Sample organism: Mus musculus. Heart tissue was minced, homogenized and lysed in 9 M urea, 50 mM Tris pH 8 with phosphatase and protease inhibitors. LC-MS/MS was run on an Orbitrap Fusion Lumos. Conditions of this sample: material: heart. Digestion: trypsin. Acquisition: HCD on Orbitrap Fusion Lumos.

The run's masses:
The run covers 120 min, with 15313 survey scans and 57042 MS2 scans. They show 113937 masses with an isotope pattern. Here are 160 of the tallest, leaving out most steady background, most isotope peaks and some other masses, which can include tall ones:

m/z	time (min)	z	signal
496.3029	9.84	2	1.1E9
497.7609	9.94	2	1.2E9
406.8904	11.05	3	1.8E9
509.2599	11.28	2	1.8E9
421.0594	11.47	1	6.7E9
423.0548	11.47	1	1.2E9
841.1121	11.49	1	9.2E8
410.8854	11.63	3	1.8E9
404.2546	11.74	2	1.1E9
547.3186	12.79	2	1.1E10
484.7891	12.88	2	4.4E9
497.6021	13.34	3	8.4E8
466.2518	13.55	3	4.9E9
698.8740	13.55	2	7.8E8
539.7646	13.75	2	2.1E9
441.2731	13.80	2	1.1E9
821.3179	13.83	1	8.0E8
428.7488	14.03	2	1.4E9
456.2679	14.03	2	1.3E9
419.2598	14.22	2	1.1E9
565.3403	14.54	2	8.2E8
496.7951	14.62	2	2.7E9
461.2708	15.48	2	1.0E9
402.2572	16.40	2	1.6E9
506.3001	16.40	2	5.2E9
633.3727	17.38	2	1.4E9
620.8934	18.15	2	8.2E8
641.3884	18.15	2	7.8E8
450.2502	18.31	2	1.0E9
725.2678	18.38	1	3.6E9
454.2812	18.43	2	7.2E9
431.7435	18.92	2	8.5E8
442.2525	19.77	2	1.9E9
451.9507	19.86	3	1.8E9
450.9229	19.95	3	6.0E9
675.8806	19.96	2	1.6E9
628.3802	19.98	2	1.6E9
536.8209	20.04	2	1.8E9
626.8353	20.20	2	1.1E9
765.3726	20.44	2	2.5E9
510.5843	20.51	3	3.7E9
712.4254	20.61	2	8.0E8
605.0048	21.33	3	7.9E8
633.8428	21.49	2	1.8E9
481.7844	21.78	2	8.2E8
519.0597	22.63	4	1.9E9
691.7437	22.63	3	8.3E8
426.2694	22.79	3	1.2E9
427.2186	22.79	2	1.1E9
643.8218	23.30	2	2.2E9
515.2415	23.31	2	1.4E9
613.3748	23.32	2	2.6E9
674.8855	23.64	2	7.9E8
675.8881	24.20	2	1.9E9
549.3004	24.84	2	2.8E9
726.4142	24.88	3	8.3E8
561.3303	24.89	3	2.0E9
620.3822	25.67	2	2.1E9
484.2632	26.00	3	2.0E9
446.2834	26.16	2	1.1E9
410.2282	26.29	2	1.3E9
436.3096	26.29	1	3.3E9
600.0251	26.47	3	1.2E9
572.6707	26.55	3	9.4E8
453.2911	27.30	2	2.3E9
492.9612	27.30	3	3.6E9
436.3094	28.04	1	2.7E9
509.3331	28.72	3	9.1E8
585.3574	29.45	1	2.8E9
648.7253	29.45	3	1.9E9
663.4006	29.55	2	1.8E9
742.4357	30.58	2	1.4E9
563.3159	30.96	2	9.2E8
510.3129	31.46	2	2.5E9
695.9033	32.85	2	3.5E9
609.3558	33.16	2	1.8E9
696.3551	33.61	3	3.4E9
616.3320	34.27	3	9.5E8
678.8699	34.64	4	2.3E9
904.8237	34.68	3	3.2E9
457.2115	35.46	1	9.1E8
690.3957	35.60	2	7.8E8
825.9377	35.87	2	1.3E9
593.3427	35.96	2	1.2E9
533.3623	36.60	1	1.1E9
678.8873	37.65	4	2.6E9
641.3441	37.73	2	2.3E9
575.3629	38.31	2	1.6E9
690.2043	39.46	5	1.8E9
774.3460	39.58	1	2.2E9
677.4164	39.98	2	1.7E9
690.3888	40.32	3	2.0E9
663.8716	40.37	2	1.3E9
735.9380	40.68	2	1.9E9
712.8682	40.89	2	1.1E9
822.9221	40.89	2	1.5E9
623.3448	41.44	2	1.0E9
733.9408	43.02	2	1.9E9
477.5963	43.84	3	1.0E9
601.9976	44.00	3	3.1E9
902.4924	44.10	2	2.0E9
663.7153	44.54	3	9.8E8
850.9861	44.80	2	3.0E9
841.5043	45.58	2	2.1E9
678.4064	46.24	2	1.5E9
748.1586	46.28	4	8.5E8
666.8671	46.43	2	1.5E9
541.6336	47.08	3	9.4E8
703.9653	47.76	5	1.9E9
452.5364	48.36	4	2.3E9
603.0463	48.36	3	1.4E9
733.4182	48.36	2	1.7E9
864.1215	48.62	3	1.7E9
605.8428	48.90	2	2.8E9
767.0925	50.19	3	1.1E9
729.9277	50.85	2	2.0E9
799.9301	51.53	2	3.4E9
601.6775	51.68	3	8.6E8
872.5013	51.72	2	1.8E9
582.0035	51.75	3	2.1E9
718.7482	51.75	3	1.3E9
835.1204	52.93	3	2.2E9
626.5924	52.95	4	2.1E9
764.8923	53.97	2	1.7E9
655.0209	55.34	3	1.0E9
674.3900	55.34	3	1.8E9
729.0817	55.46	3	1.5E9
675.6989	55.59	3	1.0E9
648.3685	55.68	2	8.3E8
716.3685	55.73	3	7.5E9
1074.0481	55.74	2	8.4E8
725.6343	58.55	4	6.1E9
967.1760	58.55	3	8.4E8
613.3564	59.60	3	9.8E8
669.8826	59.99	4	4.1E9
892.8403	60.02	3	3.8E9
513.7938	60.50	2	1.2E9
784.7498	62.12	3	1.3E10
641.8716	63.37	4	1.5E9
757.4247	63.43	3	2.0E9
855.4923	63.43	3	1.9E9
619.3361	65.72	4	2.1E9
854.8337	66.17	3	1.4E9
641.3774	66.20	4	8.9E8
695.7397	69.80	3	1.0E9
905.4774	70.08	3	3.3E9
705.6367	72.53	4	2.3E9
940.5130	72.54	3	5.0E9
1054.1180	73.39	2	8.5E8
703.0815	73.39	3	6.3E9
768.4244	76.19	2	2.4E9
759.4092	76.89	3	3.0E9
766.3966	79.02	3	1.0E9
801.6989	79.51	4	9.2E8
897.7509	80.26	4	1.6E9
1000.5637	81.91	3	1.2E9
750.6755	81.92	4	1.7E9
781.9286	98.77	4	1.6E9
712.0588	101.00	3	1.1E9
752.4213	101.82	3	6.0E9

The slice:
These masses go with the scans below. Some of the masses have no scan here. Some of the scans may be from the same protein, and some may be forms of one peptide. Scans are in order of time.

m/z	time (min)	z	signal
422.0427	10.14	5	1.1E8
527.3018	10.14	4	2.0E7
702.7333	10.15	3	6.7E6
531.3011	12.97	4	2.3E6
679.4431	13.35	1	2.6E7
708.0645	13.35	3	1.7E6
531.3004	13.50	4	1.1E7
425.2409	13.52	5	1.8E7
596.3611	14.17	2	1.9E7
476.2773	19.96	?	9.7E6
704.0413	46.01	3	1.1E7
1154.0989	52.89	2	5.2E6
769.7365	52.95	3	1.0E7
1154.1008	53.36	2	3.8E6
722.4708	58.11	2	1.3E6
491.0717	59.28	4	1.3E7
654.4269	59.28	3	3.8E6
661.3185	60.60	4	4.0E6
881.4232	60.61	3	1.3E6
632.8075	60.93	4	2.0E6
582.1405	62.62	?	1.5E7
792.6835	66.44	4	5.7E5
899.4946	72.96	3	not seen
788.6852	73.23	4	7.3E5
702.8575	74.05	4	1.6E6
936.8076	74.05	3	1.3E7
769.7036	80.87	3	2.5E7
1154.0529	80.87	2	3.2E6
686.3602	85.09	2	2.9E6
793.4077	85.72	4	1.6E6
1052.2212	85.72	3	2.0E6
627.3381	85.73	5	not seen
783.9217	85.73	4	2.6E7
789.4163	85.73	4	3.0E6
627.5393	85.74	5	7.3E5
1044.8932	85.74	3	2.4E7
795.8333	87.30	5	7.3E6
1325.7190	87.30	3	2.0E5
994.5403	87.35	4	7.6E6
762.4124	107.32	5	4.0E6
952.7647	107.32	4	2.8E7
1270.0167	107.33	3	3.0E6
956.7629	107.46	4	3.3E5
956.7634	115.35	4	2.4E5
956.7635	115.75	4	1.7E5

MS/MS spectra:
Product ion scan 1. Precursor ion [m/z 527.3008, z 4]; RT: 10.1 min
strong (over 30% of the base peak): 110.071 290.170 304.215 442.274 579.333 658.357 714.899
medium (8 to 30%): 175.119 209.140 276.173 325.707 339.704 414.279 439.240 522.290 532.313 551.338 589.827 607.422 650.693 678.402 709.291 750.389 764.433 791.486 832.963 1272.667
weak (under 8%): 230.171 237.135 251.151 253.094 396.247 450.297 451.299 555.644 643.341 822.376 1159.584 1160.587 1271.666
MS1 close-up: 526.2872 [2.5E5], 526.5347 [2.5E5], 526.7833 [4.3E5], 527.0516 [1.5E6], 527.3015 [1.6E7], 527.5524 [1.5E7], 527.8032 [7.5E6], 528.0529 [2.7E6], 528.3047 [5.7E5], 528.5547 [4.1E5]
Identified fragments:
ion	m/z
y1	175.119
y2	607.422
y2^2	304.215
y6^2	532.313
y7^2	589.827
y8^2	658.357
y8^3	439.240
y9^2	714.899
y10^2	764.433
y11^2	832.963
y11^3	555.644
b1	442.274
b2	579.333
b2^2	290.170
b3	678.402
b3^2	339.704
b4	791.486
b4^2	396.247
b6^2	522.290
b8^2	643.341
b10^2	750.389
a1	414.279
a2	551.338
internal HV-CO	209.140
internal HV	237.135
internal LH	251.151
internal HD	253.094
H immonium	110.071
Top hit: (+304.21)-HHVLHDQNVDK(+304.21)R
Confidence in the match: very strong

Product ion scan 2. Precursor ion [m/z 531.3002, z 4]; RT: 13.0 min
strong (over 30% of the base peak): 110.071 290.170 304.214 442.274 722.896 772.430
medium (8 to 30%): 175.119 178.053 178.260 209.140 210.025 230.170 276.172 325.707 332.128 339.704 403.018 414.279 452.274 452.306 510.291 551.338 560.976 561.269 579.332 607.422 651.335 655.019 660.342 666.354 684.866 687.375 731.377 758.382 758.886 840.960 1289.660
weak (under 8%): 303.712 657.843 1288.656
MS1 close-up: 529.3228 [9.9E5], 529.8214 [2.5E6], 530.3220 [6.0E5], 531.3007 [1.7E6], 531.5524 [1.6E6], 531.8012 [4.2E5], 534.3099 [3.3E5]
Against scan 1, the neutral mass is about 16.00 Da heavier. The peaks in common include that scan's b1, b2, b2^2, b3^2, y1, y2 and y2^2. Shifted by that mass, divided by the ion's charge: that scan's b8^2 to 651.335, b10^2 to 758.382, y8^2 to 666.354, y9^2 to 722.896, y10^2 to 772.430.
Identified fragments:
ion	m/z
y1	175.119
y2	607.422
y2^2	304.214
y8^2	666.354
y9^2	722.896
y10^2	772.430
y11^2	840.960
y11^3	560.976
b1	442.274
b2	579.332
b2^2	290.170
b3^2	339.704
b8^2	651.335
b10^2	758.382
y8-NH3^2	657.843
a1	414.279
a2	551.338
H immonium	110.071
b10^2 M+1	758.886
Top hit: (+304.21)-HHVLH(+15.99)DQNVDK(+304.21)R
Confidence in the match: moderate

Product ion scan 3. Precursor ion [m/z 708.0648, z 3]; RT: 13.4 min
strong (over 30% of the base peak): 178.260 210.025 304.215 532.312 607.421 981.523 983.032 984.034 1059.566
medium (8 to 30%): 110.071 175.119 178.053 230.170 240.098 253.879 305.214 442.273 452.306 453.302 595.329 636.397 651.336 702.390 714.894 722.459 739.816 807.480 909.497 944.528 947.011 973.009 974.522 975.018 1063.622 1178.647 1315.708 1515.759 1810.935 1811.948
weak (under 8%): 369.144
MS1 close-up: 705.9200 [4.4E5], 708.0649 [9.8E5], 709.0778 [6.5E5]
Against scan 1, this peptide measures about 16.00 Da heavier. The peaks in common include that scan's b1, y1, y2, y2^2, y6^2 and y9^2. Moved by the same mass, divided by the ion's charge: scan 1's b2 to 595.329, b4 to 807.480, b8^2 to 651.336.
Identified fragments:
ion	m/z
y1	175.119
y2	607.421
y2^2	304.215
y6	1063.622
y6^2	532.312
y7	1178.647
y8	1315.708
y9^2	714.894
b1	442.273
b2	595.329
b4	807.480
b5	944.528
b6	1059.566
b8^2	651.336
b10	1515.759
precursor-NH3^3	702.390
H immonium	110.071
intact tag	305.214
Top hit: (+304.21)-HH(+15.99)VLHDQNVDK(+304.21)R
Confidence in the match: moderate

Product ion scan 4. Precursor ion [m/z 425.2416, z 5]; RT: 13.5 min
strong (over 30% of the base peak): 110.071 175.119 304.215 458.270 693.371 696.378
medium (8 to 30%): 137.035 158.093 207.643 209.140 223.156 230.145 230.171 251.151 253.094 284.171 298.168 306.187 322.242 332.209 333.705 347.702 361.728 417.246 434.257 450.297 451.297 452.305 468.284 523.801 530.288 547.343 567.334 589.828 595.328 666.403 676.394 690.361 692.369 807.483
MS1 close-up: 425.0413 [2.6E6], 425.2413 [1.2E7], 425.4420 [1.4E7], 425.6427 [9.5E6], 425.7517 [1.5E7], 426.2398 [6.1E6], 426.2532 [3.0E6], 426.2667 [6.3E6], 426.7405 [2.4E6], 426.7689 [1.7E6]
Against scan 1, the neutral mass is about 16.00 Da heavier. Shared peaks include scan 1's y1, y2^2 and y7^2. Moved by the same mass, divided by the ion's charge: scan 1's b1 to 458.270, b2 to 595.328, b2^2 to 298.168, b3^2 to 347.702, b4 to 807.483.
Identified fragments:
ion	m/z
y1	175.119
y2^2	304.215
y3^2	361.728
y5^2	468.284
y7^2	589.828
b1	458.270
b2	595.328
b2^2	298.168
b3^2	347.702
b4	807.483
b6^2	530.288
y1-NH3	158.093
y6-NH3^2	523.801
a2	567.334
a3	666.403
internal LH-CO	223.156
internal LH	251.151
internal HD	253.094
H immonium	110.071
Top hit: (+304.21)-H(+15.99)HVLHDQNVDK(+304.21)R
Confidence in the match: moderate

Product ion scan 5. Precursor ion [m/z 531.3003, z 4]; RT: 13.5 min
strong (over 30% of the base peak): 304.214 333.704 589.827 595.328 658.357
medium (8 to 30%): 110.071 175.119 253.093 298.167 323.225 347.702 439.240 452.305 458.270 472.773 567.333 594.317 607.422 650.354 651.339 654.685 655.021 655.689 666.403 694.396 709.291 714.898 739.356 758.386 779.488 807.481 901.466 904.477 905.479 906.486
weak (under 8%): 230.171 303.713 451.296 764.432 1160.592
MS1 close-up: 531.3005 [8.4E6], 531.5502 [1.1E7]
Relative to scan 1, this peptide measures about 16.00 Da heavier. Recurring here: scan 1's y1, y2, y2^2, y7^2, y8^2, y8^3, y9^2 and y10^2. Shifted by that mass, divided by the ion's charge: scan 1's b1 to 458.270, b2 to 595.328, b2^2 to 298.167, b3 to 694.396, b3^2 to 347.702.
Identified fragments:
ion	m/z
y1	175.119
y2	607.422
y2^2	304.214
y7^2	589.827
y8^2	658.357
y8^3	439.240
y9^2	714.898
y10^2	764.432
b1	458.270
b2	595.328
b2^2	298.167
b3	694.396
b3^2	347.702
b4	807.481
b5^2	472.773
b7^2	594.317
b8^2	651.339
b10^2	758.386
a2	567.333
a3	666.403
a4	779.488
internal HD	253.093
H immonium	110.071
Top hit: (+304.21)-H(+15.99)HVLHDQNVDK(+304.21)R
Confidence in the match: strong

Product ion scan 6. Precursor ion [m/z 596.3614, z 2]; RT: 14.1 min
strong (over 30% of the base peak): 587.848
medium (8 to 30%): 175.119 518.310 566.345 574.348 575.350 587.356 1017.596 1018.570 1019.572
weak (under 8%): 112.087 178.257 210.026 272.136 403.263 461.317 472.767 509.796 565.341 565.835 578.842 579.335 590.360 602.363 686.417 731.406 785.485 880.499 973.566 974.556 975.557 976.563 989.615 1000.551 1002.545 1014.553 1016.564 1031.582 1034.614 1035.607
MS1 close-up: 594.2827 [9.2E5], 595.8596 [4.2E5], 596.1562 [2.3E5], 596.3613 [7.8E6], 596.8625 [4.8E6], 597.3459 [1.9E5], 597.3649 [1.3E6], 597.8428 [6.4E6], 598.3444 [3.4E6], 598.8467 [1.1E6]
Identified fragments:
ion	m/z
y1	175.119
y5	602.363
y6	731.406
b1	461.317
b2	590.360
b6	1017.596
y2-NH3	272.136
b3-NH3	686.417
b4-NH3	785.485
a6	989.615
precursor-H2O^2	587.356
precursor-NH3^2	587.848
R-NH3 immonium	112.087
Top hit: (+304.21)-RELVTNR
Confidence in the match: strong

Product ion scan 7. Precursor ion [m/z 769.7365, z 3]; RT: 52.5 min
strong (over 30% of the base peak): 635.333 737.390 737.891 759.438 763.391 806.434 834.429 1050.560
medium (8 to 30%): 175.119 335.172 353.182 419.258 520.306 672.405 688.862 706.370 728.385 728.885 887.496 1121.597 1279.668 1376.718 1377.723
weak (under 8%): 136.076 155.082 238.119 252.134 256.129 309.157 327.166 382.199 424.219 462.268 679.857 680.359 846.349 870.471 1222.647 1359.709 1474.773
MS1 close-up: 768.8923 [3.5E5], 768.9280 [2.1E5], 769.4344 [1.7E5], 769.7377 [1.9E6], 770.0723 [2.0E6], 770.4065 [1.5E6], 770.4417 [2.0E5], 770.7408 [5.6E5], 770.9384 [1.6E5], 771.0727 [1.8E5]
Identified fragments:
ion	m/z
y1	175.119
y4	462.268
y6	672.405
y7	759.438
y8	887.496
y9	1050.560
y10	1121.597
y11	1222.647
y12	1279.668
y13	1376.718
y13^2	688.862
y14^2	737.390
b1	419.258
b2	520.306
b3	635.333
b4	706.370
b5	763.391
b6	834.429
y8-NH3	870.471
y13-H2O^2	679.857
y14-H2O^2	728.385
a6	806.434
internal PG	155.082
internal PGT-H2O	238.119
internal PPG	252.134
internal PGT	256.129
internal PGTA	327.166
internal PPGT	353.182
internal PPGTA	424.219
Y immonium	136.076
y13-H2O^2 M+1	680.359
y14-H2O^2 M+1	728.885
y14^2 M+1	737.891
y13 M+1	1377.723
Top hit: (+304.21)-NTN(+0.98)AGAPPGTAYQSPLSLSR
Confidence in the match: very strong

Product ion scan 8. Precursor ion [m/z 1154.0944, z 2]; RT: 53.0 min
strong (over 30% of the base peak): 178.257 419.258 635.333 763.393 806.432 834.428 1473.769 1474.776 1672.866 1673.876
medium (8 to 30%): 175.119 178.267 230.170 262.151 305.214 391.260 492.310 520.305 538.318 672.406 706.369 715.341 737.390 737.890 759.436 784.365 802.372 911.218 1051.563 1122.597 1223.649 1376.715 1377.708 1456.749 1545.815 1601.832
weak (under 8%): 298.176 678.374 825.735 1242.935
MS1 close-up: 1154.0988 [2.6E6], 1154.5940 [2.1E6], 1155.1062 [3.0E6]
Same neutral mass as scan 7, at another charge. Shared peaks include scan 7's b4, b5, b6, y1, y6, y7, y13 and y14^2.
Identified fragments:
ion	m/z
y1	175.119
y2	262.151
y6	672.406
y7	759.436
y13	1376.715
y14	1473.769
y14^2	737.390
y16	1601.832
y17	1672.866
b1	419.258
b2	520.305
b3	635.333
b4	706.369
b5	763.393
b6	834.428
y14-NH3	1456.749
a1	391.260
a2	492.310
a4	678.374
a6	806.432
internal SPL	298.176
intact tag	305.214
y13 M+1	1377.708
y14 M+1	1474.776
y17 M+1	1673.876
Top hit: (+304.21)-NTN(+0.98)AGAPPGTAYQSPLSLSR
Confidence in the match: strong

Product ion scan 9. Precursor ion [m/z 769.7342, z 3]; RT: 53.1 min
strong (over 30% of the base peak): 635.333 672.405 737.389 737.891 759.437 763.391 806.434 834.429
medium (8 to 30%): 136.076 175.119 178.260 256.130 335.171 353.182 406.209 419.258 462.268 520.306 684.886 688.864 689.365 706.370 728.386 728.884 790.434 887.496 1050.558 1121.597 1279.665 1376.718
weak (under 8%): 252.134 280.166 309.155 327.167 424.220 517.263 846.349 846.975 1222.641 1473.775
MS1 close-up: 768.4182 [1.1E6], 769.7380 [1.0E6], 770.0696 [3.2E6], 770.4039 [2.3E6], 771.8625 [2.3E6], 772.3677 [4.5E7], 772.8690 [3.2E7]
Same neutral mass as scan 8, at another charge and at about the same time. Recurring here: that scan's b5, b6, y1, y6, y7, y13, y14 and y14^2.
Identified fragments:
ion	m/z
y1	175.119
y4	462.268
y6	672.405
y7	759.437
y8	887.496
y9	1050.558
y10	1121.597
y11	1222.641
y12	1279.665
y13	1376.718
y13^2	688.864
y14	1473.775
y14^2	737.389
b1	419.258
b2	520.306
b3	635.333
b4	706.370
b5	763.391
b6	834.429
y14-H2O^2	728.386
a6	806.434
internal PPG	252.134
internal PGT	256.130
internal PGTA	327.167
internal PPGT	353.182
internal PPGTA	424.220
Y immonium	136.076
y14-H2O^2 M+1	728.884
y14^2 M+1	737.891
Top hit: (+304.21)-NTN(+0.98)AGAPPGTAYQSPLSLSR
Confidence in the match: very strong

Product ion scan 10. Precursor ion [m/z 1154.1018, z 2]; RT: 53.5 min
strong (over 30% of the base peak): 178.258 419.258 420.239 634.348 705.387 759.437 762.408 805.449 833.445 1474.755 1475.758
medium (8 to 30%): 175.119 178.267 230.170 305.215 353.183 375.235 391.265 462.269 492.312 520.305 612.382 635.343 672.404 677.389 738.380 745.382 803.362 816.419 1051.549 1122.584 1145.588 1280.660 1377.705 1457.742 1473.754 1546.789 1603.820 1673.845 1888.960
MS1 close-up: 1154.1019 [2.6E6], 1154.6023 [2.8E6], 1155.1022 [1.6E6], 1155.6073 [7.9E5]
Same neutral mass as scan 7, in a different charge state. A modification may sit on another residue here, which would move the fragments between the two sites. Recurring here: that scan's b1, b2, y1, y4, y6 and y7.
Identified fragments:
ion	m/z
y1	175.119
y3	375.235
y4	462.269
y6	672.404
y7	759.437
y9	1051.549
y10	1122.584
y12	1280.660
y13	1377.705
y14	1474.755
y17	1673.845
b1	419.258
b2	520.305
b3	634.348
b4	705.387
b5	762.408
b6	833.445
b5-NH3	745.382
b6-NH3	816.419
a1	391.265
a2	492.312
a4	677.389
a6	805.449
precursor-NH3^2	1145.588
internal PPGT	353.183
intact tag	305.215
y14 M+1	1475.758
Top hit: (+304.21)-NTNAGAPPGTAYQ(+0.98)SPLSLSR
Confidence in the match: very strong

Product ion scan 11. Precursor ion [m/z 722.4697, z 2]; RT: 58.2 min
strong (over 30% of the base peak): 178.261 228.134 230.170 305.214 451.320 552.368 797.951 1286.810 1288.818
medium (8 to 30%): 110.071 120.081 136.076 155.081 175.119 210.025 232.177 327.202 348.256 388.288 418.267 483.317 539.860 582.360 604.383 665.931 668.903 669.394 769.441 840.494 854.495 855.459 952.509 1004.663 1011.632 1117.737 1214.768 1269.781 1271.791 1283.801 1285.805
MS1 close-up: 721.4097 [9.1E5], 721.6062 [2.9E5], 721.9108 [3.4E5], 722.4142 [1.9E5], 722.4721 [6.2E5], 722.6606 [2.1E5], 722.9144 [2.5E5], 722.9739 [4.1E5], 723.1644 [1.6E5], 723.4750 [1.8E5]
Identified fragments:
ion	m/z
y1	451.320
y6	1004.663
y7	1117.737
y9^2	665.931
b2	228.134
b3	327.202
intact tag	305.214
Top hit: LNVLANVIRK(+304.21)
Confidence in the match: very strong

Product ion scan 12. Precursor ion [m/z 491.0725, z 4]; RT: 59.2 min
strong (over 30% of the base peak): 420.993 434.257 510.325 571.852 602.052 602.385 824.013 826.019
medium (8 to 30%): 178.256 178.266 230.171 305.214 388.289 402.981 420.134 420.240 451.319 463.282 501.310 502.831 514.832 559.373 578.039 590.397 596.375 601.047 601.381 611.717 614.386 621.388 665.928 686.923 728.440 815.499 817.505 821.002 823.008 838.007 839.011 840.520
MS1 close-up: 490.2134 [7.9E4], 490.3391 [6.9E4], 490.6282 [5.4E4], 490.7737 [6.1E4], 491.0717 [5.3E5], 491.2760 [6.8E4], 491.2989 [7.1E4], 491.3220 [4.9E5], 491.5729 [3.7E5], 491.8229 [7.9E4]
Identified fragments:
ion	m/z
y1	451.319
y6^2	502.831
y7^2	559.373
y9^2	665.928
b7^2	514.832
b8^2	571.852
b9^2	621.388
y2-NH3	590.397
b2-NH3	501.310
b4-NH3	728.440
intact tag	305.214
Top hit: (+304.21)-GRLNVLANVIRK(+304.21)
Confidence in the match: very strong

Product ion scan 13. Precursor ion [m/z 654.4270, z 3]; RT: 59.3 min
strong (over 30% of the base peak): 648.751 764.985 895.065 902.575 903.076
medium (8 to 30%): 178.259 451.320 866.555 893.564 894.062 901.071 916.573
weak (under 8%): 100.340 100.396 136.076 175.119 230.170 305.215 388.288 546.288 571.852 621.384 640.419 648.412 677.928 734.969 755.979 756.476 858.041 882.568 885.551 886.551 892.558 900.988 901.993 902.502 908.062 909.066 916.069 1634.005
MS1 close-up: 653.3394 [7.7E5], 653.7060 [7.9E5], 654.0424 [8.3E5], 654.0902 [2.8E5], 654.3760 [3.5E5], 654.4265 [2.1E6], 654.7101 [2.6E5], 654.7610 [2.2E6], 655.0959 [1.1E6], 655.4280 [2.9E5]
The same neutral mass as scan 12, at another charge and at about the same time. Recurring here: that scan's b8^2, b9^2 and y1.
Identified fragments:
ion	m/z
y1	451.320
b8^2	571.852
b9^2	621.384
b10^2	677.928
b11^2	755.979
precursor-NH3^3	648.751
intact tag	305.215
b11^2 M+1	756.476
Top hit: (+304.21)-GRLNVLANVIRK(+304.21)
Confidence in the match: strong

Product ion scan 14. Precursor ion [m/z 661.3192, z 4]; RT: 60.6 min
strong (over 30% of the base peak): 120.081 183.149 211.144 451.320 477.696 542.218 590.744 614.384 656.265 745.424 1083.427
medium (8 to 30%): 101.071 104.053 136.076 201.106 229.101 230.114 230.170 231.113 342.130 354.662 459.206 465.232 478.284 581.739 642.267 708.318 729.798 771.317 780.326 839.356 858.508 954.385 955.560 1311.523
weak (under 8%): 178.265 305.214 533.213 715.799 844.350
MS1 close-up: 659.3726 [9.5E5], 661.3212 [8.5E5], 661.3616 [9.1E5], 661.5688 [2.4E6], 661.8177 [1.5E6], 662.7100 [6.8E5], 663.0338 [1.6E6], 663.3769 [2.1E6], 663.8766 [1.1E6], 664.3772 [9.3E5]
Identified fragments:
ion	m/z
y1	451.320
y2	614.384
y3	745.424
y4	858.508
y5	955.560
y5^2	478.284
b4	465.232
b6	708.318
b6^2	354.662
b7	839.356
b8	954.385
b8^2	477.696
b9	1083.427
b9^2	542.218
b10^2	590.744
b11	1311.523
b11^2	656.265
b12^2	729.798
b13^2	780.326
b14^2	844.350
b9-H2O^2	533.213
b10-H2O^2	581.739
b13-H2O^2	771.317
internal PL-CO	183.149
internal PM-CO	201.106
internal PL	211.144
internal PM	229.101
internal TQ	230.114
internal DEP	342.130
Q immonium	101.071
M immonium	104.053
F immonium	120.081
Y immonium	136.076
intact tag	305.214
Top hit: RNGHNEMDEPMFTQPLMYK(+304.21)
Confidence in the match: very strong

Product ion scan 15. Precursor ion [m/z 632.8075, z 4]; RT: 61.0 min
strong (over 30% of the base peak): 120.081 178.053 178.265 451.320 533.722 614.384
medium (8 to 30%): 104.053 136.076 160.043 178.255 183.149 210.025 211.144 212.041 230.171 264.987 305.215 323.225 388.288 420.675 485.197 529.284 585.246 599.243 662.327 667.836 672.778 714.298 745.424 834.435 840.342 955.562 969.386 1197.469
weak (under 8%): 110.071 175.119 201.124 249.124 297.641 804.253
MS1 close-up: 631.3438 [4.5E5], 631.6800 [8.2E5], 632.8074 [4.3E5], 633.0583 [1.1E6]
Identified fragments:
ion	m/z
y1	451.320
y2	614.384
y3	745.424
y5	955.562
b5^2	297.641
b7	840.342
b7^2	420.675
b8	969.386
b8^2	485.197
b9^2	533.722
b10	1197.469
b10^2	599.243
b11^2	672.778
b12-H2O^2	714.298
internal PL-CO	183.149
internal PL	211.144
internal FT	249.124
M immonium	104.053
H immonium	110.071
F immonium	120.081
Y immonium	136.076
intact tag	305.215
Top hit: RGHNEMDEPMFTQPLMYK(+304.21)
Confidence in the match: very strong

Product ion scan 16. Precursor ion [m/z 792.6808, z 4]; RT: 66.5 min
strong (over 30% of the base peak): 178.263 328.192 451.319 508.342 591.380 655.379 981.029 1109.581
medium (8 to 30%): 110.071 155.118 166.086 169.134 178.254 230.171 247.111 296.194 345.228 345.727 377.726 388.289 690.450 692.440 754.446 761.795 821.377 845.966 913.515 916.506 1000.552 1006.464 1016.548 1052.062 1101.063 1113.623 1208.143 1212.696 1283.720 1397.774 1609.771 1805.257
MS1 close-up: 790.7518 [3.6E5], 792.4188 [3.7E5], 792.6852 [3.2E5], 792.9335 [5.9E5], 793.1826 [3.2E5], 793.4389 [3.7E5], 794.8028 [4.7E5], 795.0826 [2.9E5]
Identified fragments:
ion	m/z
y1	451.319
y2	508.342
y3	655.379
y3^2	328.192
y4	754.446
y4^2	377.726
b8	913.515
b9	1000.552
b10	1113.623
b11	1212.696
b12	1283.720
b13	1397.774
b17^2	916.506
b18^2	981.029
b19^2	1016.548
b20^2	1052.062
b21^2	1109.581
y3-CH4SO	591.380
y3-CH4SO^2	296.194
y4-CH4SO	690.450
y4-CH4SO^2	345.727
b21-NH3^2	1101.063
internal VM(+15.99)	247.111
H immonium	110.071
Top hit: VTDRNITLSLVANPSHLEAADPVVM(+15.99)GK(+304.21)
Confidence in the match: very strong

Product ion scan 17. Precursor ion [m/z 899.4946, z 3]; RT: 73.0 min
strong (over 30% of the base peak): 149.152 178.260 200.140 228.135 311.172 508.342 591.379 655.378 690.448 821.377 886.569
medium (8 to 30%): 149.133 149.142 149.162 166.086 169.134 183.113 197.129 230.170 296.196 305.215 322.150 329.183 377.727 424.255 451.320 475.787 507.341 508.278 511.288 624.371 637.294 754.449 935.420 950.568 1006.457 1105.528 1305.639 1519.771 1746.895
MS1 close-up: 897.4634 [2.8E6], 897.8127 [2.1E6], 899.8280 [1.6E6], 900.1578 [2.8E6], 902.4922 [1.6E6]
Against scan 16, this peptide measures about 471.23 Da lighter. The peaks in common include that scan's y1, y2, y3, y4 and y4^2.
Identified fragments:
ion	m/z
y1	451.320
y2	508.342
y3	655.378
y4	754.449
y4^2	377.727
y6	950.568
y6^2	475.787
b2	228.135
b3	329.183
b17	1746.895
y3-CH4SO	591.379
y4-CH4SO	690.448
y6-CH4SO	886.569
b3-H2O	311.172
b4-H2O	424.255
b5-H2O	511.288
b6-H2O	624.371
a2	200.140
internal PV-CO	169.134
internal PV	197.129
internal PVV	296.196
internal PSH	322.150
intact tag	305.215
Top hit: NITLSLVANPSHLEAADPVVM(+15.99)GK(+304.21)
Confidence in the match: strong

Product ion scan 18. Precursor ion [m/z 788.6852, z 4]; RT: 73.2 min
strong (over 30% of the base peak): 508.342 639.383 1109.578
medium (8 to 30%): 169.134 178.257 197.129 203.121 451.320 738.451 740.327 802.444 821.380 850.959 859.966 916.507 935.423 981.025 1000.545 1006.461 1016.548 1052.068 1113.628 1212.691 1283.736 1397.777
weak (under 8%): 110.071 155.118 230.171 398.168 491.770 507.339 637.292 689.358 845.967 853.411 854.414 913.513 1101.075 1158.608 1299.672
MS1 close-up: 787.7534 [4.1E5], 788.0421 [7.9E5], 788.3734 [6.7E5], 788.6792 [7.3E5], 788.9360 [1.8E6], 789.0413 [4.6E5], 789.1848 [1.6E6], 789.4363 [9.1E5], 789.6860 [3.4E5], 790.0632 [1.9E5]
Relative to scan 16, this peptide measures about 15.98 Da lighter. The peaks in common include scan 16's b13, b17^2, b18^2, b19^2, b20^2, b21^2, y1 and y2. Moved by the same mass: scan 16's y3 to 639.383, y4 to 738.451.
Identified fragments:
ion	m/z
y1	451.320
y2	508.342
y3	639.383
y4	738.451
b8	913.513
b9	1000.545
b10	1113.628
b11	1212.691
b12	1283.736
b13	1397.777
b16^2	859.966
b17^2	916.507
b18^2	981.025
b19^2	1016.548
b20^2	1052.068
b21^2	1109.578
b9-H2O^2	491.770
b16-H2O^2	850.959
b21-NH3^2	1101.075
internal PV-CO	169.134
internal PV	197.129
H immonium	110.071
Top hit: VTDRNITLSLVANPSHLEAADPVVMGK(+304.21)
Confidence in the match: very strong

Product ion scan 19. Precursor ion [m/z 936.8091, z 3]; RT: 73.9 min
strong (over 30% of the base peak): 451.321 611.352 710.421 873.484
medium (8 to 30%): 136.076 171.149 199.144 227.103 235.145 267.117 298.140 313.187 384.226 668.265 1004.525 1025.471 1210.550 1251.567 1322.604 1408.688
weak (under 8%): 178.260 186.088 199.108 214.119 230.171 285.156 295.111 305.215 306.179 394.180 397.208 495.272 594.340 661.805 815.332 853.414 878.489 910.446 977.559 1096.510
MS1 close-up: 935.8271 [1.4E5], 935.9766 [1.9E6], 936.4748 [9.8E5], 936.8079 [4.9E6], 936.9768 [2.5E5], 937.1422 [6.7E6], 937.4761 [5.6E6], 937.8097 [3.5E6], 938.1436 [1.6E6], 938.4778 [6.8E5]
Identified fragments:
ion	m/z
y1	451.321
y2	611.352
y2^2	306.179
y3	710.421
y4	873.484
y5	1004.525
b2	199.144
b3	313.187
b4	384.226
b8	878.489
b9	977.559
b13	1408.688
b16^2	853.414
a2	171.149
internal NA	186.088
internal PE-CO	199.108
internal VN	214.119
internal PE	227.103
internal MY-CO	267.117
internal VNA	285.156
internal MY	295.111
internal PEA	298.140
internal VMY	394.180
internal PEAV	397.208
internal PIFH	495.272
internal PIFHV	594.340
Y immonium	136.076
intact tag	305.215
Top hit: VVNAPIFHVNSDDPEAVMYVC(+57.02)K(+304.21)
Confidence in the match: very strong

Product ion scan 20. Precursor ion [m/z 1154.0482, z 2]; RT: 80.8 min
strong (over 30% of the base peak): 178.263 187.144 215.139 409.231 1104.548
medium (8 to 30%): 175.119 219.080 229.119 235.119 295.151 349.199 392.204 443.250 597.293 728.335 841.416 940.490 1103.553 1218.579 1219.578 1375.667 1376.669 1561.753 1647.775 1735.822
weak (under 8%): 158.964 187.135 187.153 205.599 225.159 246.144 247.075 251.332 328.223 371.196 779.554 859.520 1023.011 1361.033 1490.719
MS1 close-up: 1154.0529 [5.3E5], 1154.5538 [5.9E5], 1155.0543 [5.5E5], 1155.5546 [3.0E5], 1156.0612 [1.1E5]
Identified fragments:
ion	m/z
y1	175.119
y3	409.231
y5	597.293
y6	728.335
y7	841.416
y8	940.490
y9	1103.553
y10	1218.579
b2	215.139
b3	328.223
b4	443.250
y2-NH3	295.151
y3-NH3	392.204
b15-H2O	1561.753
a2	187.144
internal MS	219.080
internal ID	229.119
internal PH	235.119
internal DM	247.075
Top hit: TIIDMSSANGVDYVIMGMPHR
Confidence in the match: very strong

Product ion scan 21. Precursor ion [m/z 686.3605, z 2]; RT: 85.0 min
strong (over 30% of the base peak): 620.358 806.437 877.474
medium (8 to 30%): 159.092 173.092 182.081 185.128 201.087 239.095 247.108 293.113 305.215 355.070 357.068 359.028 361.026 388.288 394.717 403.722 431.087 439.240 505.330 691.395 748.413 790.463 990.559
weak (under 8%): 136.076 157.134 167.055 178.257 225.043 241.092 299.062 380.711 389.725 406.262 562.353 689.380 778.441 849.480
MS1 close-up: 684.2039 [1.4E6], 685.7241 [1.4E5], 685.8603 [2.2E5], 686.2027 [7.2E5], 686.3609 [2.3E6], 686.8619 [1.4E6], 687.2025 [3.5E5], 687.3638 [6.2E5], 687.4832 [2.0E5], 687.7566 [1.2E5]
Identified fragments:
ion	m/z
y1	182.081
b1	406.262
b2	505.330
b3	620.358
b4	806.437
b5	877.474
b6	990.559
y2-H2O	293.113
a4	778.441
a5	849.480
internal AL-CO	157.134
internal AE-CO	173.092
internal AL	185.128
internal AE	201.087
Y immonium	136.076
W immonium	159.092
intact tag	305.215
Top hit: (+304.21)-TVDWALAEY
Confidence in the match: very strong

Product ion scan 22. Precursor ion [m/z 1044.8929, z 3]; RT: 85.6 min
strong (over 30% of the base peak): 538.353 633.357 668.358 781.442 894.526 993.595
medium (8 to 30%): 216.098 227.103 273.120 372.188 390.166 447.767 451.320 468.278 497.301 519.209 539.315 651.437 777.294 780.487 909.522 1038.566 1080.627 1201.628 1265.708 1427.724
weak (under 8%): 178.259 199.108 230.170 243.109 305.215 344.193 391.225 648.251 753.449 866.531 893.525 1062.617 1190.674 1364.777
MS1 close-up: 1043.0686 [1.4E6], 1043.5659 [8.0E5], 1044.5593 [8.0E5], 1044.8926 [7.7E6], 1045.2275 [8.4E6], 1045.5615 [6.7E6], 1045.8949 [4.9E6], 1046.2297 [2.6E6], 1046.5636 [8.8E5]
Identified fragments:
ion	m/z
y1	451.320
y2	538.353
y3	651.437
y4	780.487
y5	909.522
y6	1038.566
y7	1201.628
y9	1427.724
b1	468.278
b2	539.315
b3	668.358
b4	781.442
b5	894.526
b6	993.595
b7	1080.627
b9	1265.708
b10	1364.777
b7-H2O	1062.617
b8-H2O	1190.674
a4	753.449
a5	866.531
internal PE-CO	199.108
internal SQ	216.098
internal PE	227.103
internal NQ	243.109
internal SQG	273.120
internal VSQG	372.188
internal PEY	390.166
internal PEYE	519.209
internal PEYEE	648.251
internal PEYEEE	777.294
intact tag	305.215
Top hit: (+304.21)-YAELLVSQGVVNQPEYEEEISK(+304.21)
Confidence in the match: very strong

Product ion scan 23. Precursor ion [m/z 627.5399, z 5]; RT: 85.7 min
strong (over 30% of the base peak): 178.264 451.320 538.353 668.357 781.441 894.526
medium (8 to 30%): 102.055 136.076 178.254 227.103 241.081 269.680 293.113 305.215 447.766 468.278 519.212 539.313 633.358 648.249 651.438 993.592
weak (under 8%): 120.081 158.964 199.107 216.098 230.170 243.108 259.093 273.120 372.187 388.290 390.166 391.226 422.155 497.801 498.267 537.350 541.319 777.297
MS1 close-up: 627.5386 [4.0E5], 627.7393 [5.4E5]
Identified fragments:
ion	m/z
y1	451.320
y2	538.353
y2^2	269.680
y3	651.438
b1	468.278
b2	539.313
b3	668.357
b4	781.441
b5	894.526
b6	993.592
internal PE-CO	199.107
internal SQ	216.098
internal PE	227.103
internal EE-H2O	241.081
internal NQ	243.108
internal EE	259.093
internal SQG	273.120
internal EY	293.113
internal VSQG	372.187
internal PEY	390.166
internal EYE	422.155
internal PEYE	519.212
internal PEYEE	648.249
internal PEYEEE	777.297
E immonium	102.055
Y immonium	136.076
intact tag	305.215
Top hit: (+304.21)-YAELLVSQGVVNQPEYEEEISK(+304.21) picked at isotope +1
Confidence in the match: strong

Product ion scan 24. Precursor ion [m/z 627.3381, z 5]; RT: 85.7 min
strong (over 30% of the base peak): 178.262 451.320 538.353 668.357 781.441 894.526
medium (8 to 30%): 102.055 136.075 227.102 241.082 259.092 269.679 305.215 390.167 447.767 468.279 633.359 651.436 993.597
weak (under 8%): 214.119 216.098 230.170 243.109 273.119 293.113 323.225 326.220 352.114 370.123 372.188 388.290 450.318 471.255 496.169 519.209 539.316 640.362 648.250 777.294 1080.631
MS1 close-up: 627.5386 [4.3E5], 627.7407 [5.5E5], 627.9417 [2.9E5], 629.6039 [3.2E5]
Same neutral mass as scan 22, at another charge and at about the same time. Shared peaks include scan 22's b3, b4, b5, b6, b7, y1, y2 and y3.
Identified fragments:
ion	m/z
y1	451.320
y2	538.353
y2^2	269.679
y3	651.436
y3^2	326.220
b1	468.279
b2	539.316
b3	668.357
b4	781.441
b5	894.526
b6	993.597
b7	1080.631
a3	640.362
internal VN	214.119
internal SQ	216.098
internal PE	227.102
internal EE-H2O	241.082
internal NQ	243.109
internal EE	259.092
internal SQG	273.119
internal EY	293.113
internal VSQG	372.188
internal PEY	390.167
internal PEYE	519.209
internal PEYEE	648.250
internal PEYEEE	777.294
E immonium	102.055
Y immonium	136.075
intact tag	305.215
Top hit: (+304.21)-YAELLVSQGVVNQPEYEEEISK(+304.21)
Confidence in the match: strong

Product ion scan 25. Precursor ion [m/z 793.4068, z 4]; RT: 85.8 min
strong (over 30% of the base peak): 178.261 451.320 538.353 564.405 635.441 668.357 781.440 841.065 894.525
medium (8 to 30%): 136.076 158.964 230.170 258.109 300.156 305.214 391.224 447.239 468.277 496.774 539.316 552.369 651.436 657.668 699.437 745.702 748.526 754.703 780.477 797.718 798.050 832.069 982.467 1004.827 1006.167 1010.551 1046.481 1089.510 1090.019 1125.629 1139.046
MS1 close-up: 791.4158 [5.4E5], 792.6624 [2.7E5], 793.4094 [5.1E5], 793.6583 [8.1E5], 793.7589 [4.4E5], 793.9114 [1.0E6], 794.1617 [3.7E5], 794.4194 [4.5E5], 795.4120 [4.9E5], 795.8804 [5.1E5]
Identified fragments:
ion	m/z
y1	451.320
y2	538.353
y3	651.436
y4	780.477
y16^2	1089.510
y17^2	1139.046
b1	468.277
b2	539.316
b3	668.357
b4	781.440
b5	894.525
Y immonium	136.076
intact tag	305.214
y16^2 M+1	1090.019
Top hit: (+304.21)-YAELLVSQGVVNQPEYEEEISK(+304.21) with a calcium ion in place of two protons (+37.947 Da); the site is not settled
Confidence in the match: weak

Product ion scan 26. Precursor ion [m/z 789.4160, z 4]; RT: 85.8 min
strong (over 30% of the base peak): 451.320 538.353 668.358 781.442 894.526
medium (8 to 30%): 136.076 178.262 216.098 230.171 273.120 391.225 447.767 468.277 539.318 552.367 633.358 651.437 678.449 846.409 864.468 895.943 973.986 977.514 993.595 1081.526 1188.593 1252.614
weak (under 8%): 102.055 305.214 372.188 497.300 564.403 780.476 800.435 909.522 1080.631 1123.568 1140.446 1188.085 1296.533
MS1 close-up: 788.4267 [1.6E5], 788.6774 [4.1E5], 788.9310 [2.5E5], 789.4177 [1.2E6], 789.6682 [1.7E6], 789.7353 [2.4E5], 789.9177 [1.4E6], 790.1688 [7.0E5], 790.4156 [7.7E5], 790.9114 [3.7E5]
Compared with scan 22, this peptide measures about 21.98 Da heavier. Shared peaks include that scan's b5, b6, b7, y1, y2, y3, y4 and y5.
Identified fragments:
ion	m/z
y1	451.320
y2	538.353
y3	651.437
y4	780.476
y5	909.522
y11^2	846.409
y12^2	895.943
y14^2	973.986
y16^2	1081.526
b1	468.277
b2	539.318
b3	668.358
b4	781.442
b5	894.526
b6	993.595
b7	1080.631
internal SQ	216.098
internal SQG	273.120
internal VSQG	372.188
E immonium	102.055
Y immonium	136.076
intact tag	305.214
Top hit: (+304.21)-YAELLVSQGVVNQPEYEEEISK(+304.21) plus a sodium ion in place of a proton (+21.982 Da), site not determined
Confidence in the match: strong

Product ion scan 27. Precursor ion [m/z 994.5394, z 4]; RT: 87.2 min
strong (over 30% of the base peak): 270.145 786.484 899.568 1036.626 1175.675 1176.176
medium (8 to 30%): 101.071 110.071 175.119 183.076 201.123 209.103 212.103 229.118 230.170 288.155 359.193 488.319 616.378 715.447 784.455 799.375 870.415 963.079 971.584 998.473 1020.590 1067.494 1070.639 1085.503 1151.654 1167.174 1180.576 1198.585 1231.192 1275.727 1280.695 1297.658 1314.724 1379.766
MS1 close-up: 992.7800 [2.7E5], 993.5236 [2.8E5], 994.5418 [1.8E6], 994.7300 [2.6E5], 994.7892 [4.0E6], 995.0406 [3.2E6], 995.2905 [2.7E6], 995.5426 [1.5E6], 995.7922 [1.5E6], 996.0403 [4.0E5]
Identified fragments:
ion	m/z
y1	175.119
y4	488.319
y5	616.378
y6	715.447
y7	786.484
y8	899.568
y9	1036.626
y10	1151.654
y11	1280.695
y12	1379.766
y14^2	963.079
y15^2	1020.590
y18^2	1175.675
b3	288.155
b4	359.193
b8	799.375
b9	870.415
b10	998.473
b11	1085.503
b12	1198.585
b13	1297.658
y19-NH3^2	1231.192
b3-H2O	270.145
b11-H2O	1067.494
b12-H2O	1180.576
internal SL	201.123
internal AH	209.103
internal PN	212.103
internal VE	229.118
internal PNVDK(+304.21)L	971.584
Q immonium	101.071
H immonium	110.071
y18^2 M+1	1176.176
Top hit: SSLATMAHAQSLVEAQPNVDK(+304.21)LVEDHLAVQSLIR
Confidence in the match: very strong

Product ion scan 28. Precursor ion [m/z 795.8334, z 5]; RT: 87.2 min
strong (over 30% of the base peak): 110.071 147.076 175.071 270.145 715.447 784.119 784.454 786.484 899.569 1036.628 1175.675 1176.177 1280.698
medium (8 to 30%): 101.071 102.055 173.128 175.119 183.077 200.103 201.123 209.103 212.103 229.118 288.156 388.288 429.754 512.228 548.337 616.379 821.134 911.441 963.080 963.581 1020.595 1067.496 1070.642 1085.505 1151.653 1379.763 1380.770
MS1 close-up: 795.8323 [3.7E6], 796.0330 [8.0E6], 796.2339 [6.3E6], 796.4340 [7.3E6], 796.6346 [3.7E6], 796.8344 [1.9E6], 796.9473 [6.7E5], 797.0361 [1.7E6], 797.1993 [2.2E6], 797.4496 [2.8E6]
Same neutral mass as scan 27, at another charge and at about the same time. Shared peaks include that scan's y8, y9, y10, y11, y12, y14^2, y15^2 and y18^2.
Identified fragments:
ion	m/z
y1	175.119
y5	616.379
y6	715.447
y7	786.484
y8	899.569
y9	1036.628
y10	1151.653
y11	1280.698
y12	1379.763
y14^2	963.080
y15^2	1020.595
y18^2	1175.675
y18^3	784.119
b2	175.071
b3	288.156
b11	1085.505
y22-NH3^2	1380.770
b3-H2O	270.145
b11-H2O	1067.496
a2	147.076
internal SL-CO	173.128
internal AQ	200.103
internal SL	201.123
internal AH	209.103
internal PN	212.103
internal VE	229.118
internal DK(+304.21)	548.337
Q immonium	101.071
E immonium	102.055
H immonium	110.071
y18^3 M+1	784.454
y14^2 M+1	963.581
y18^2 M+1	1176.177
Top hit: SSLATMAHAQSLVEAQPNVDK(+304.21)LVEDHLAVQSLIR
Confidence in the match: strong

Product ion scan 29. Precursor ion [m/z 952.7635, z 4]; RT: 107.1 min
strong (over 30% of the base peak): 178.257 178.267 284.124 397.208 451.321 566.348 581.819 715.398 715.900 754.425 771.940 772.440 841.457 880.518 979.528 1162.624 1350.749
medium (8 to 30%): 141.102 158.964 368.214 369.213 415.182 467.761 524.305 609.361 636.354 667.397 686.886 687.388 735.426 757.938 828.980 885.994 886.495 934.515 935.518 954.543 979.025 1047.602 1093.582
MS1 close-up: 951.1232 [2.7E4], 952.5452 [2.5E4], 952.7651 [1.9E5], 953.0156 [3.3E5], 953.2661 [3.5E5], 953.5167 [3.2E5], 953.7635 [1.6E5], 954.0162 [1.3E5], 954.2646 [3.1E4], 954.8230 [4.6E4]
Identified fragments:
ion	m/z
y1	451.321
y2	566.348
y3	667.397
y4	754.425
y5	841.457
y6	954.543
y10	1350.749
b3	636.354
b4	735.426
b4^2	368.214
b6	934.515
b6^2	467.761
b7	1047.602
b7^2	524.305
b8	1162.624
b8^2	581.819
b10^2	686.886
b11^2	715.398
b12^2	771.940
b14^2	885.994
b16^2	979.025
internal PAD	284.124
internal PADI	397.208
internal LDAD	415.182
internal PLGILD	609.361
b11^2 M+1	715.900
b12^2 M+1	772.440
b14^2 M+1	886.495
b6 M+1	935.518
b16^2 M+1	979.528
Top hit: (+304.21)-GHHVAQLDPLGILDADLDSSVPADIISSTDK(+304.21)
Confidence in the match: very strong

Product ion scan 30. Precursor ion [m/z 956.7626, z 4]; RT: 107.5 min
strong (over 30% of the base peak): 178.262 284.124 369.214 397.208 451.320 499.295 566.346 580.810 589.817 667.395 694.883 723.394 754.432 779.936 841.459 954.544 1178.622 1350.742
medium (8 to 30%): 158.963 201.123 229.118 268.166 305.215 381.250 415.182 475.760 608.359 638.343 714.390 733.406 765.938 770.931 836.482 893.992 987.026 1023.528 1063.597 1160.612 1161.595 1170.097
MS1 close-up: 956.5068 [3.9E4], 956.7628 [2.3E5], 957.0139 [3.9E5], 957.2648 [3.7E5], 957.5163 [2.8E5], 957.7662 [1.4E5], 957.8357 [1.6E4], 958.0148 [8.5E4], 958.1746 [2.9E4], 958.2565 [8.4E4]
Relative to scan 29, the neutral mass is about 16.00 Da heavier. The peaks in common include scan 29's y1, y2, y3, y4, y5, y6 and y10. Moved by the same mass, divided by the ion's charge: scan 29's b6^2 to 475.760, b7 to 1063.597, b8 to 1178.622, b8^2 to 589.817, b10^2 to 694.883.
Identified fragments:
ion	m/z
y1	451.320
y2	566.346
y3	667.395
y4	754.432
y5	841.459
y6	954.544
y10	1350.742
b2	499.295
b6^2	475.760
b7	1063.597
b8	1178.622
b8^2	589.817
b9^2	638.343
b10^2	694.883
b11^2	723.394
b12^2	779.936
b13^2	836.482
b14^2	893.992
b16^2	987.026
b4-H2O	733.406
b8-H2O	1160.612
b8-NH3	1161.595
b8-H2O^2	580.810
b11-H2O^2	714.390
b12-H2O^2	770.931
internal IS	201.123
internal LD	229.118
internal PLG	268.166
internal PAD	284.124
internal PLGI	381.250
internal PADI	397.208
internal LDAD	415.182
intact tag	305.215
Top hit: (+304.21)-GHH(+15.99)VAQLDPLGILDADLDSSVPADIISSTDK(+304.21)
Confidence in the match: moderate

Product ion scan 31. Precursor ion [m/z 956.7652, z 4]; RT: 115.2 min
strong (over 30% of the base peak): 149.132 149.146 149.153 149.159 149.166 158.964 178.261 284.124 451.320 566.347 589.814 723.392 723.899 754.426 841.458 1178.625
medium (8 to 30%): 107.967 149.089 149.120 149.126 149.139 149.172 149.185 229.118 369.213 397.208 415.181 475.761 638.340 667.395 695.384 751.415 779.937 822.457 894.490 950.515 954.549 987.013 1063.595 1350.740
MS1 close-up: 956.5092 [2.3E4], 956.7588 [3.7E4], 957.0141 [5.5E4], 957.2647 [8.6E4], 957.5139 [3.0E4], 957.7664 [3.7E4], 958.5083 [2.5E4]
Identified fragments:
ion	m/z
y1	451.320
y2	566.347
y3	667.395
y4	754.426
y5	841.458
y6	954.549
y10	1350.740
b4	751.415
b5	822.457
b6	950.515
b6^2	475.761
b7	1063.595
b8	1178.625
b8^2	589.814
b9^2	638.340
b11^2	723.392
b12^2	779.937
b16^2	987.013
internal LD	229.118
internal PAD	284.124
internal PADI	397.208
internal LDAD	415.181
b11^2 M+1	723.899
Top hit: (+304.21)-GH(+15.99)HVAQLDPLGILDADLDSSVPADIISSTDK(+304.21)
Confidence in the match: very weak
Other contenders: (+304.21)-GHH(+15.99)VAQLDPLGILDADLDSSVPADIISSTDK(+304.21) (very weak)
Too few site-determining ions to place the modification firmly.

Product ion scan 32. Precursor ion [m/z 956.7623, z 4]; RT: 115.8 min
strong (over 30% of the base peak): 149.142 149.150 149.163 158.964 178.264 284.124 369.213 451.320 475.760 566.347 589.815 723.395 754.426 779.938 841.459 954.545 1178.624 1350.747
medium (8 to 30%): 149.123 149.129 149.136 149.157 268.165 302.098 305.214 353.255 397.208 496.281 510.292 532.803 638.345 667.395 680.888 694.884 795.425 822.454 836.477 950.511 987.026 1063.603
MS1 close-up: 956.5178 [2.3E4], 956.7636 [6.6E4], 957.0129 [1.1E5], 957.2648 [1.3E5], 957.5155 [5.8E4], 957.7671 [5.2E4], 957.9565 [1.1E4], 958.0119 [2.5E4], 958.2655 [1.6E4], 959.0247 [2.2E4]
Identified fragments:
ion	m/z
y1	451.320
y2	566.347
y3	667.395
y4	754.426
y5	841.459
y6	954.545
y10	1350.747
b5	822.454
b6	950.511
b6^2	475.760
b7	1063.603
b8	1178.624
b8^2	589.815
b9^2	638.345
b10^2	694.884
b11^2	723.395
b12^2	779.938
b13^2	836.477
b16^2	987.026
internal PLG	268.165
internal PAD	284.124
internal DAD	302.098
internal PADI	397.208
internal PADII	510.292
intact tag	305.214
Top hit: (+304.21)-GH(+15.99)HVAQLDPLGILDADLDSSVPADIISSTDK(+304.21)
Confidence in the match: very weak
Other contenders: (+304.21)-GHH(+15.99)VAQLDPLGILDADLDSSVPADIISSTDK(+304.21) (very weak)
Too few site-determining ions to place the modification firmly.

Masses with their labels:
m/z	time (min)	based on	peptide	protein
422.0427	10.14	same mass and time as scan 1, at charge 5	(+304.21)-HHVLHDQNVDK(+304.21)R	Ogdh
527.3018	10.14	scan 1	(+304.21)-HHVLHDQNVDK(+304.21)R	Ogdh
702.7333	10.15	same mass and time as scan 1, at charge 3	(+304.21)-HHVLHDQNVDK(+304.21)R	Ogdh
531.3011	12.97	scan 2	(+304.21)-HHVLH(+15.99)DQNVDK(+304.21)R (uncertain)	Ogdh, if the peptide is right
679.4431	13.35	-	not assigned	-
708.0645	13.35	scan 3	(+304.21)-HH(+15.99)VLHDQNVDK(+304.21)R (uncertain)	Ogdh, if the peptide is right
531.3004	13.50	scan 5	(+304.21)-H(+15.99)HVLHDQNVDK(+304.21)R	Ogdh
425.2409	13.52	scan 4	(+304.21)-H(+15.99)HVLHDQNVDK(+304.21)R (uncertain)	Ogdh, if the peptide is right
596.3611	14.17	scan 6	(+304.21)-RELVTNR	Ogdh
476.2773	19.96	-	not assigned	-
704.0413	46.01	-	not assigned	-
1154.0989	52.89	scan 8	(+304.21)-NTN(+0.98)AGAPPGTAYQSPLSLSR	Ogdh
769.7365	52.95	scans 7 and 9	(+304.21)-NTN(+0.98)AGAPPGTAYQSPLSLSR	Ogdh
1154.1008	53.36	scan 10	(+304.21)-NTNAGAPPGTAYQ(+0.98)SPLSLSR	Ogdh
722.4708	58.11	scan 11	LNVLANVIRK(+304.21)	Ogdh
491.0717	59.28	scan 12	(+304.21)-GRLNVLANVIRK(+304.21)	Ogdh
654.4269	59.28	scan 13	(+304.21)-GRLNVLANVIRK(+304.21)	Ogdh
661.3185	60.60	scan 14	RNGHNEMDEPMFTQPLMYK(+304.21)	Ogdh
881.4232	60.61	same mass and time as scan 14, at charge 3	RNGHNEMDEPMFTQPLMYK(+304.21)	Ogdh
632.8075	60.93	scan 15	RGHNEMDEPMFTQPLMYK(+304.21)	a variant or close relative of Ogdh
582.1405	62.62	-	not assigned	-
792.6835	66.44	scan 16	VTDRNITLSLVANPSHLEAADPVVM(+15.99)GK(+304.21)	Ogdh
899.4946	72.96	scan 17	NITLSLVANPSHLEAADPVVM(+15.99)GK(+304.21)	Ogdh
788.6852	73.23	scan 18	VTDRNITLSLVANPSHLEAADPVVMGK(+304.21)	Ogdh
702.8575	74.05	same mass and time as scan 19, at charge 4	VVNAPIFHVNSDDPEAVMYVC(+57.02)K(+304.21)	Ogdh
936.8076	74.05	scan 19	VVNAPIFHVNSDDPEAVMYVC(+57.02)K(+304.21)	Ogdh
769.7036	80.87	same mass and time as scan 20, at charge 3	TIIDMSSANGVDYVIMGMPHR	Ogdh
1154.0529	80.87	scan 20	TIIDMSSANGVDYVIMGMPHR	Ogdh
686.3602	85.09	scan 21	(+304.21)-TVDWALAEY	Ogdh
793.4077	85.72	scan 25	(+304.21)-YAELLVSQGVVNQPEYEEEISK(+304.21), carrying a calcium ion in place of two protons (+37.947 Da) at an undetermined site (only a guess)	Ogdh, if the peptide is right
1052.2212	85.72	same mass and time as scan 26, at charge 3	(+304.21)-YAELLVSQGVVNQPEYEEEISK(+304.21), carrying a sodium ion in place of a proton (+21.982 Da) at an undetermined site	Ogdh
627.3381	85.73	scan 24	(+304.21)-YAELLVSQGVVNQPEYEEEISK(+304.21)	Ogdh
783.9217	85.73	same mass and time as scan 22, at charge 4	(+304.21)-YAELLVSQGVVNQPEYEEEISK(+304.21)	Ogdh
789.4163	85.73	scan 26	(+304.21)-YAELLVSQGVVNQPEYEEEISK(+304.21), carrying a sodium ion in place of a proton (+21.982 Da) at an undetermined site	Ogdh
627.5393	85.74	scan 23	(+304.21)-YAELLVSQGVVNQPEYEEEISK(+304.21) picked at isotope +1	Ogdh
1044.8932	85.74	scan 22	(+304.21)-YAELLVSQGVVNQPEYEEEISK(+304.21)	Ogdh
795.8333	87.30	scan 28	SSLATMAHAQSLVEAQPNVDK(+304.21)LVEDHLAVQSLIR	Ogdh
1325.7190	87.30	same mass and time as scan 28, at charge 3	SSLATMAHAQSLVEAQPNVDK(+304.21)LVEDHLAVQSLIR	Ogdh
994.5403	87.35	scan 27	SSLATMAHAQSLVEAQPNVDK(+304.21)LVEDHLAVQSLIR	Ogdh
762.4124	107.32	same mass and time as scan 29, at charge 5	(+304.21)-GHHVAQLDPLGILDADLDSSVPADIISSTDK(+304.21)	Ogdh
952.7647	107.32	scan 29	(+304.21)-GHHVAQLDPLGILDADLDSSVPADIISSTDK(+304.21)	Ogdh
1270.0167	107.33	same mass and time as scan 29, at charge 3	(+304.21)-GHHVAQLDPLGILDADLDSSVPADIISSTDK(+304.21)	Ogdh
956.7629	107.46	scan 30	(+304.21)-GHH(+15.99)VAQLDPLGILDADLDSSVPADIISSTDK(+304.21) (uncertain)	Ogdh, if the peptide is right
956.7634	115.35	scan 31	(+304.21)-GH(+15.99)HVAQLDPLGILDADLDSSVPADIISSTDK(+304.21) (only a guess)	Ogdh, if the peptide is right
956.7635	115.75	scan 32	(+304.21)-GH(+15.99)HVAQLDPLGILDADLDSSVPADIISSTDK(+304.21) (only a guess)	Ogdh, if the peptide is right

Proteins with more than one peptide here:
- Scans 1, 5, 6, 7, 8, 9, 10, 11, 12, 13, 14, 15, 16, 17, 18, 19, 20, 21, 22, 23, 24, 26, 27, 28 and 29: 15 peptides of 2-oxoglutarate dehydrogenase complex component E1 (Ogdh, Q60597) or of its close relatives. Scans 2, 3, 4, 25, 30, 31 and 32 may belong here too.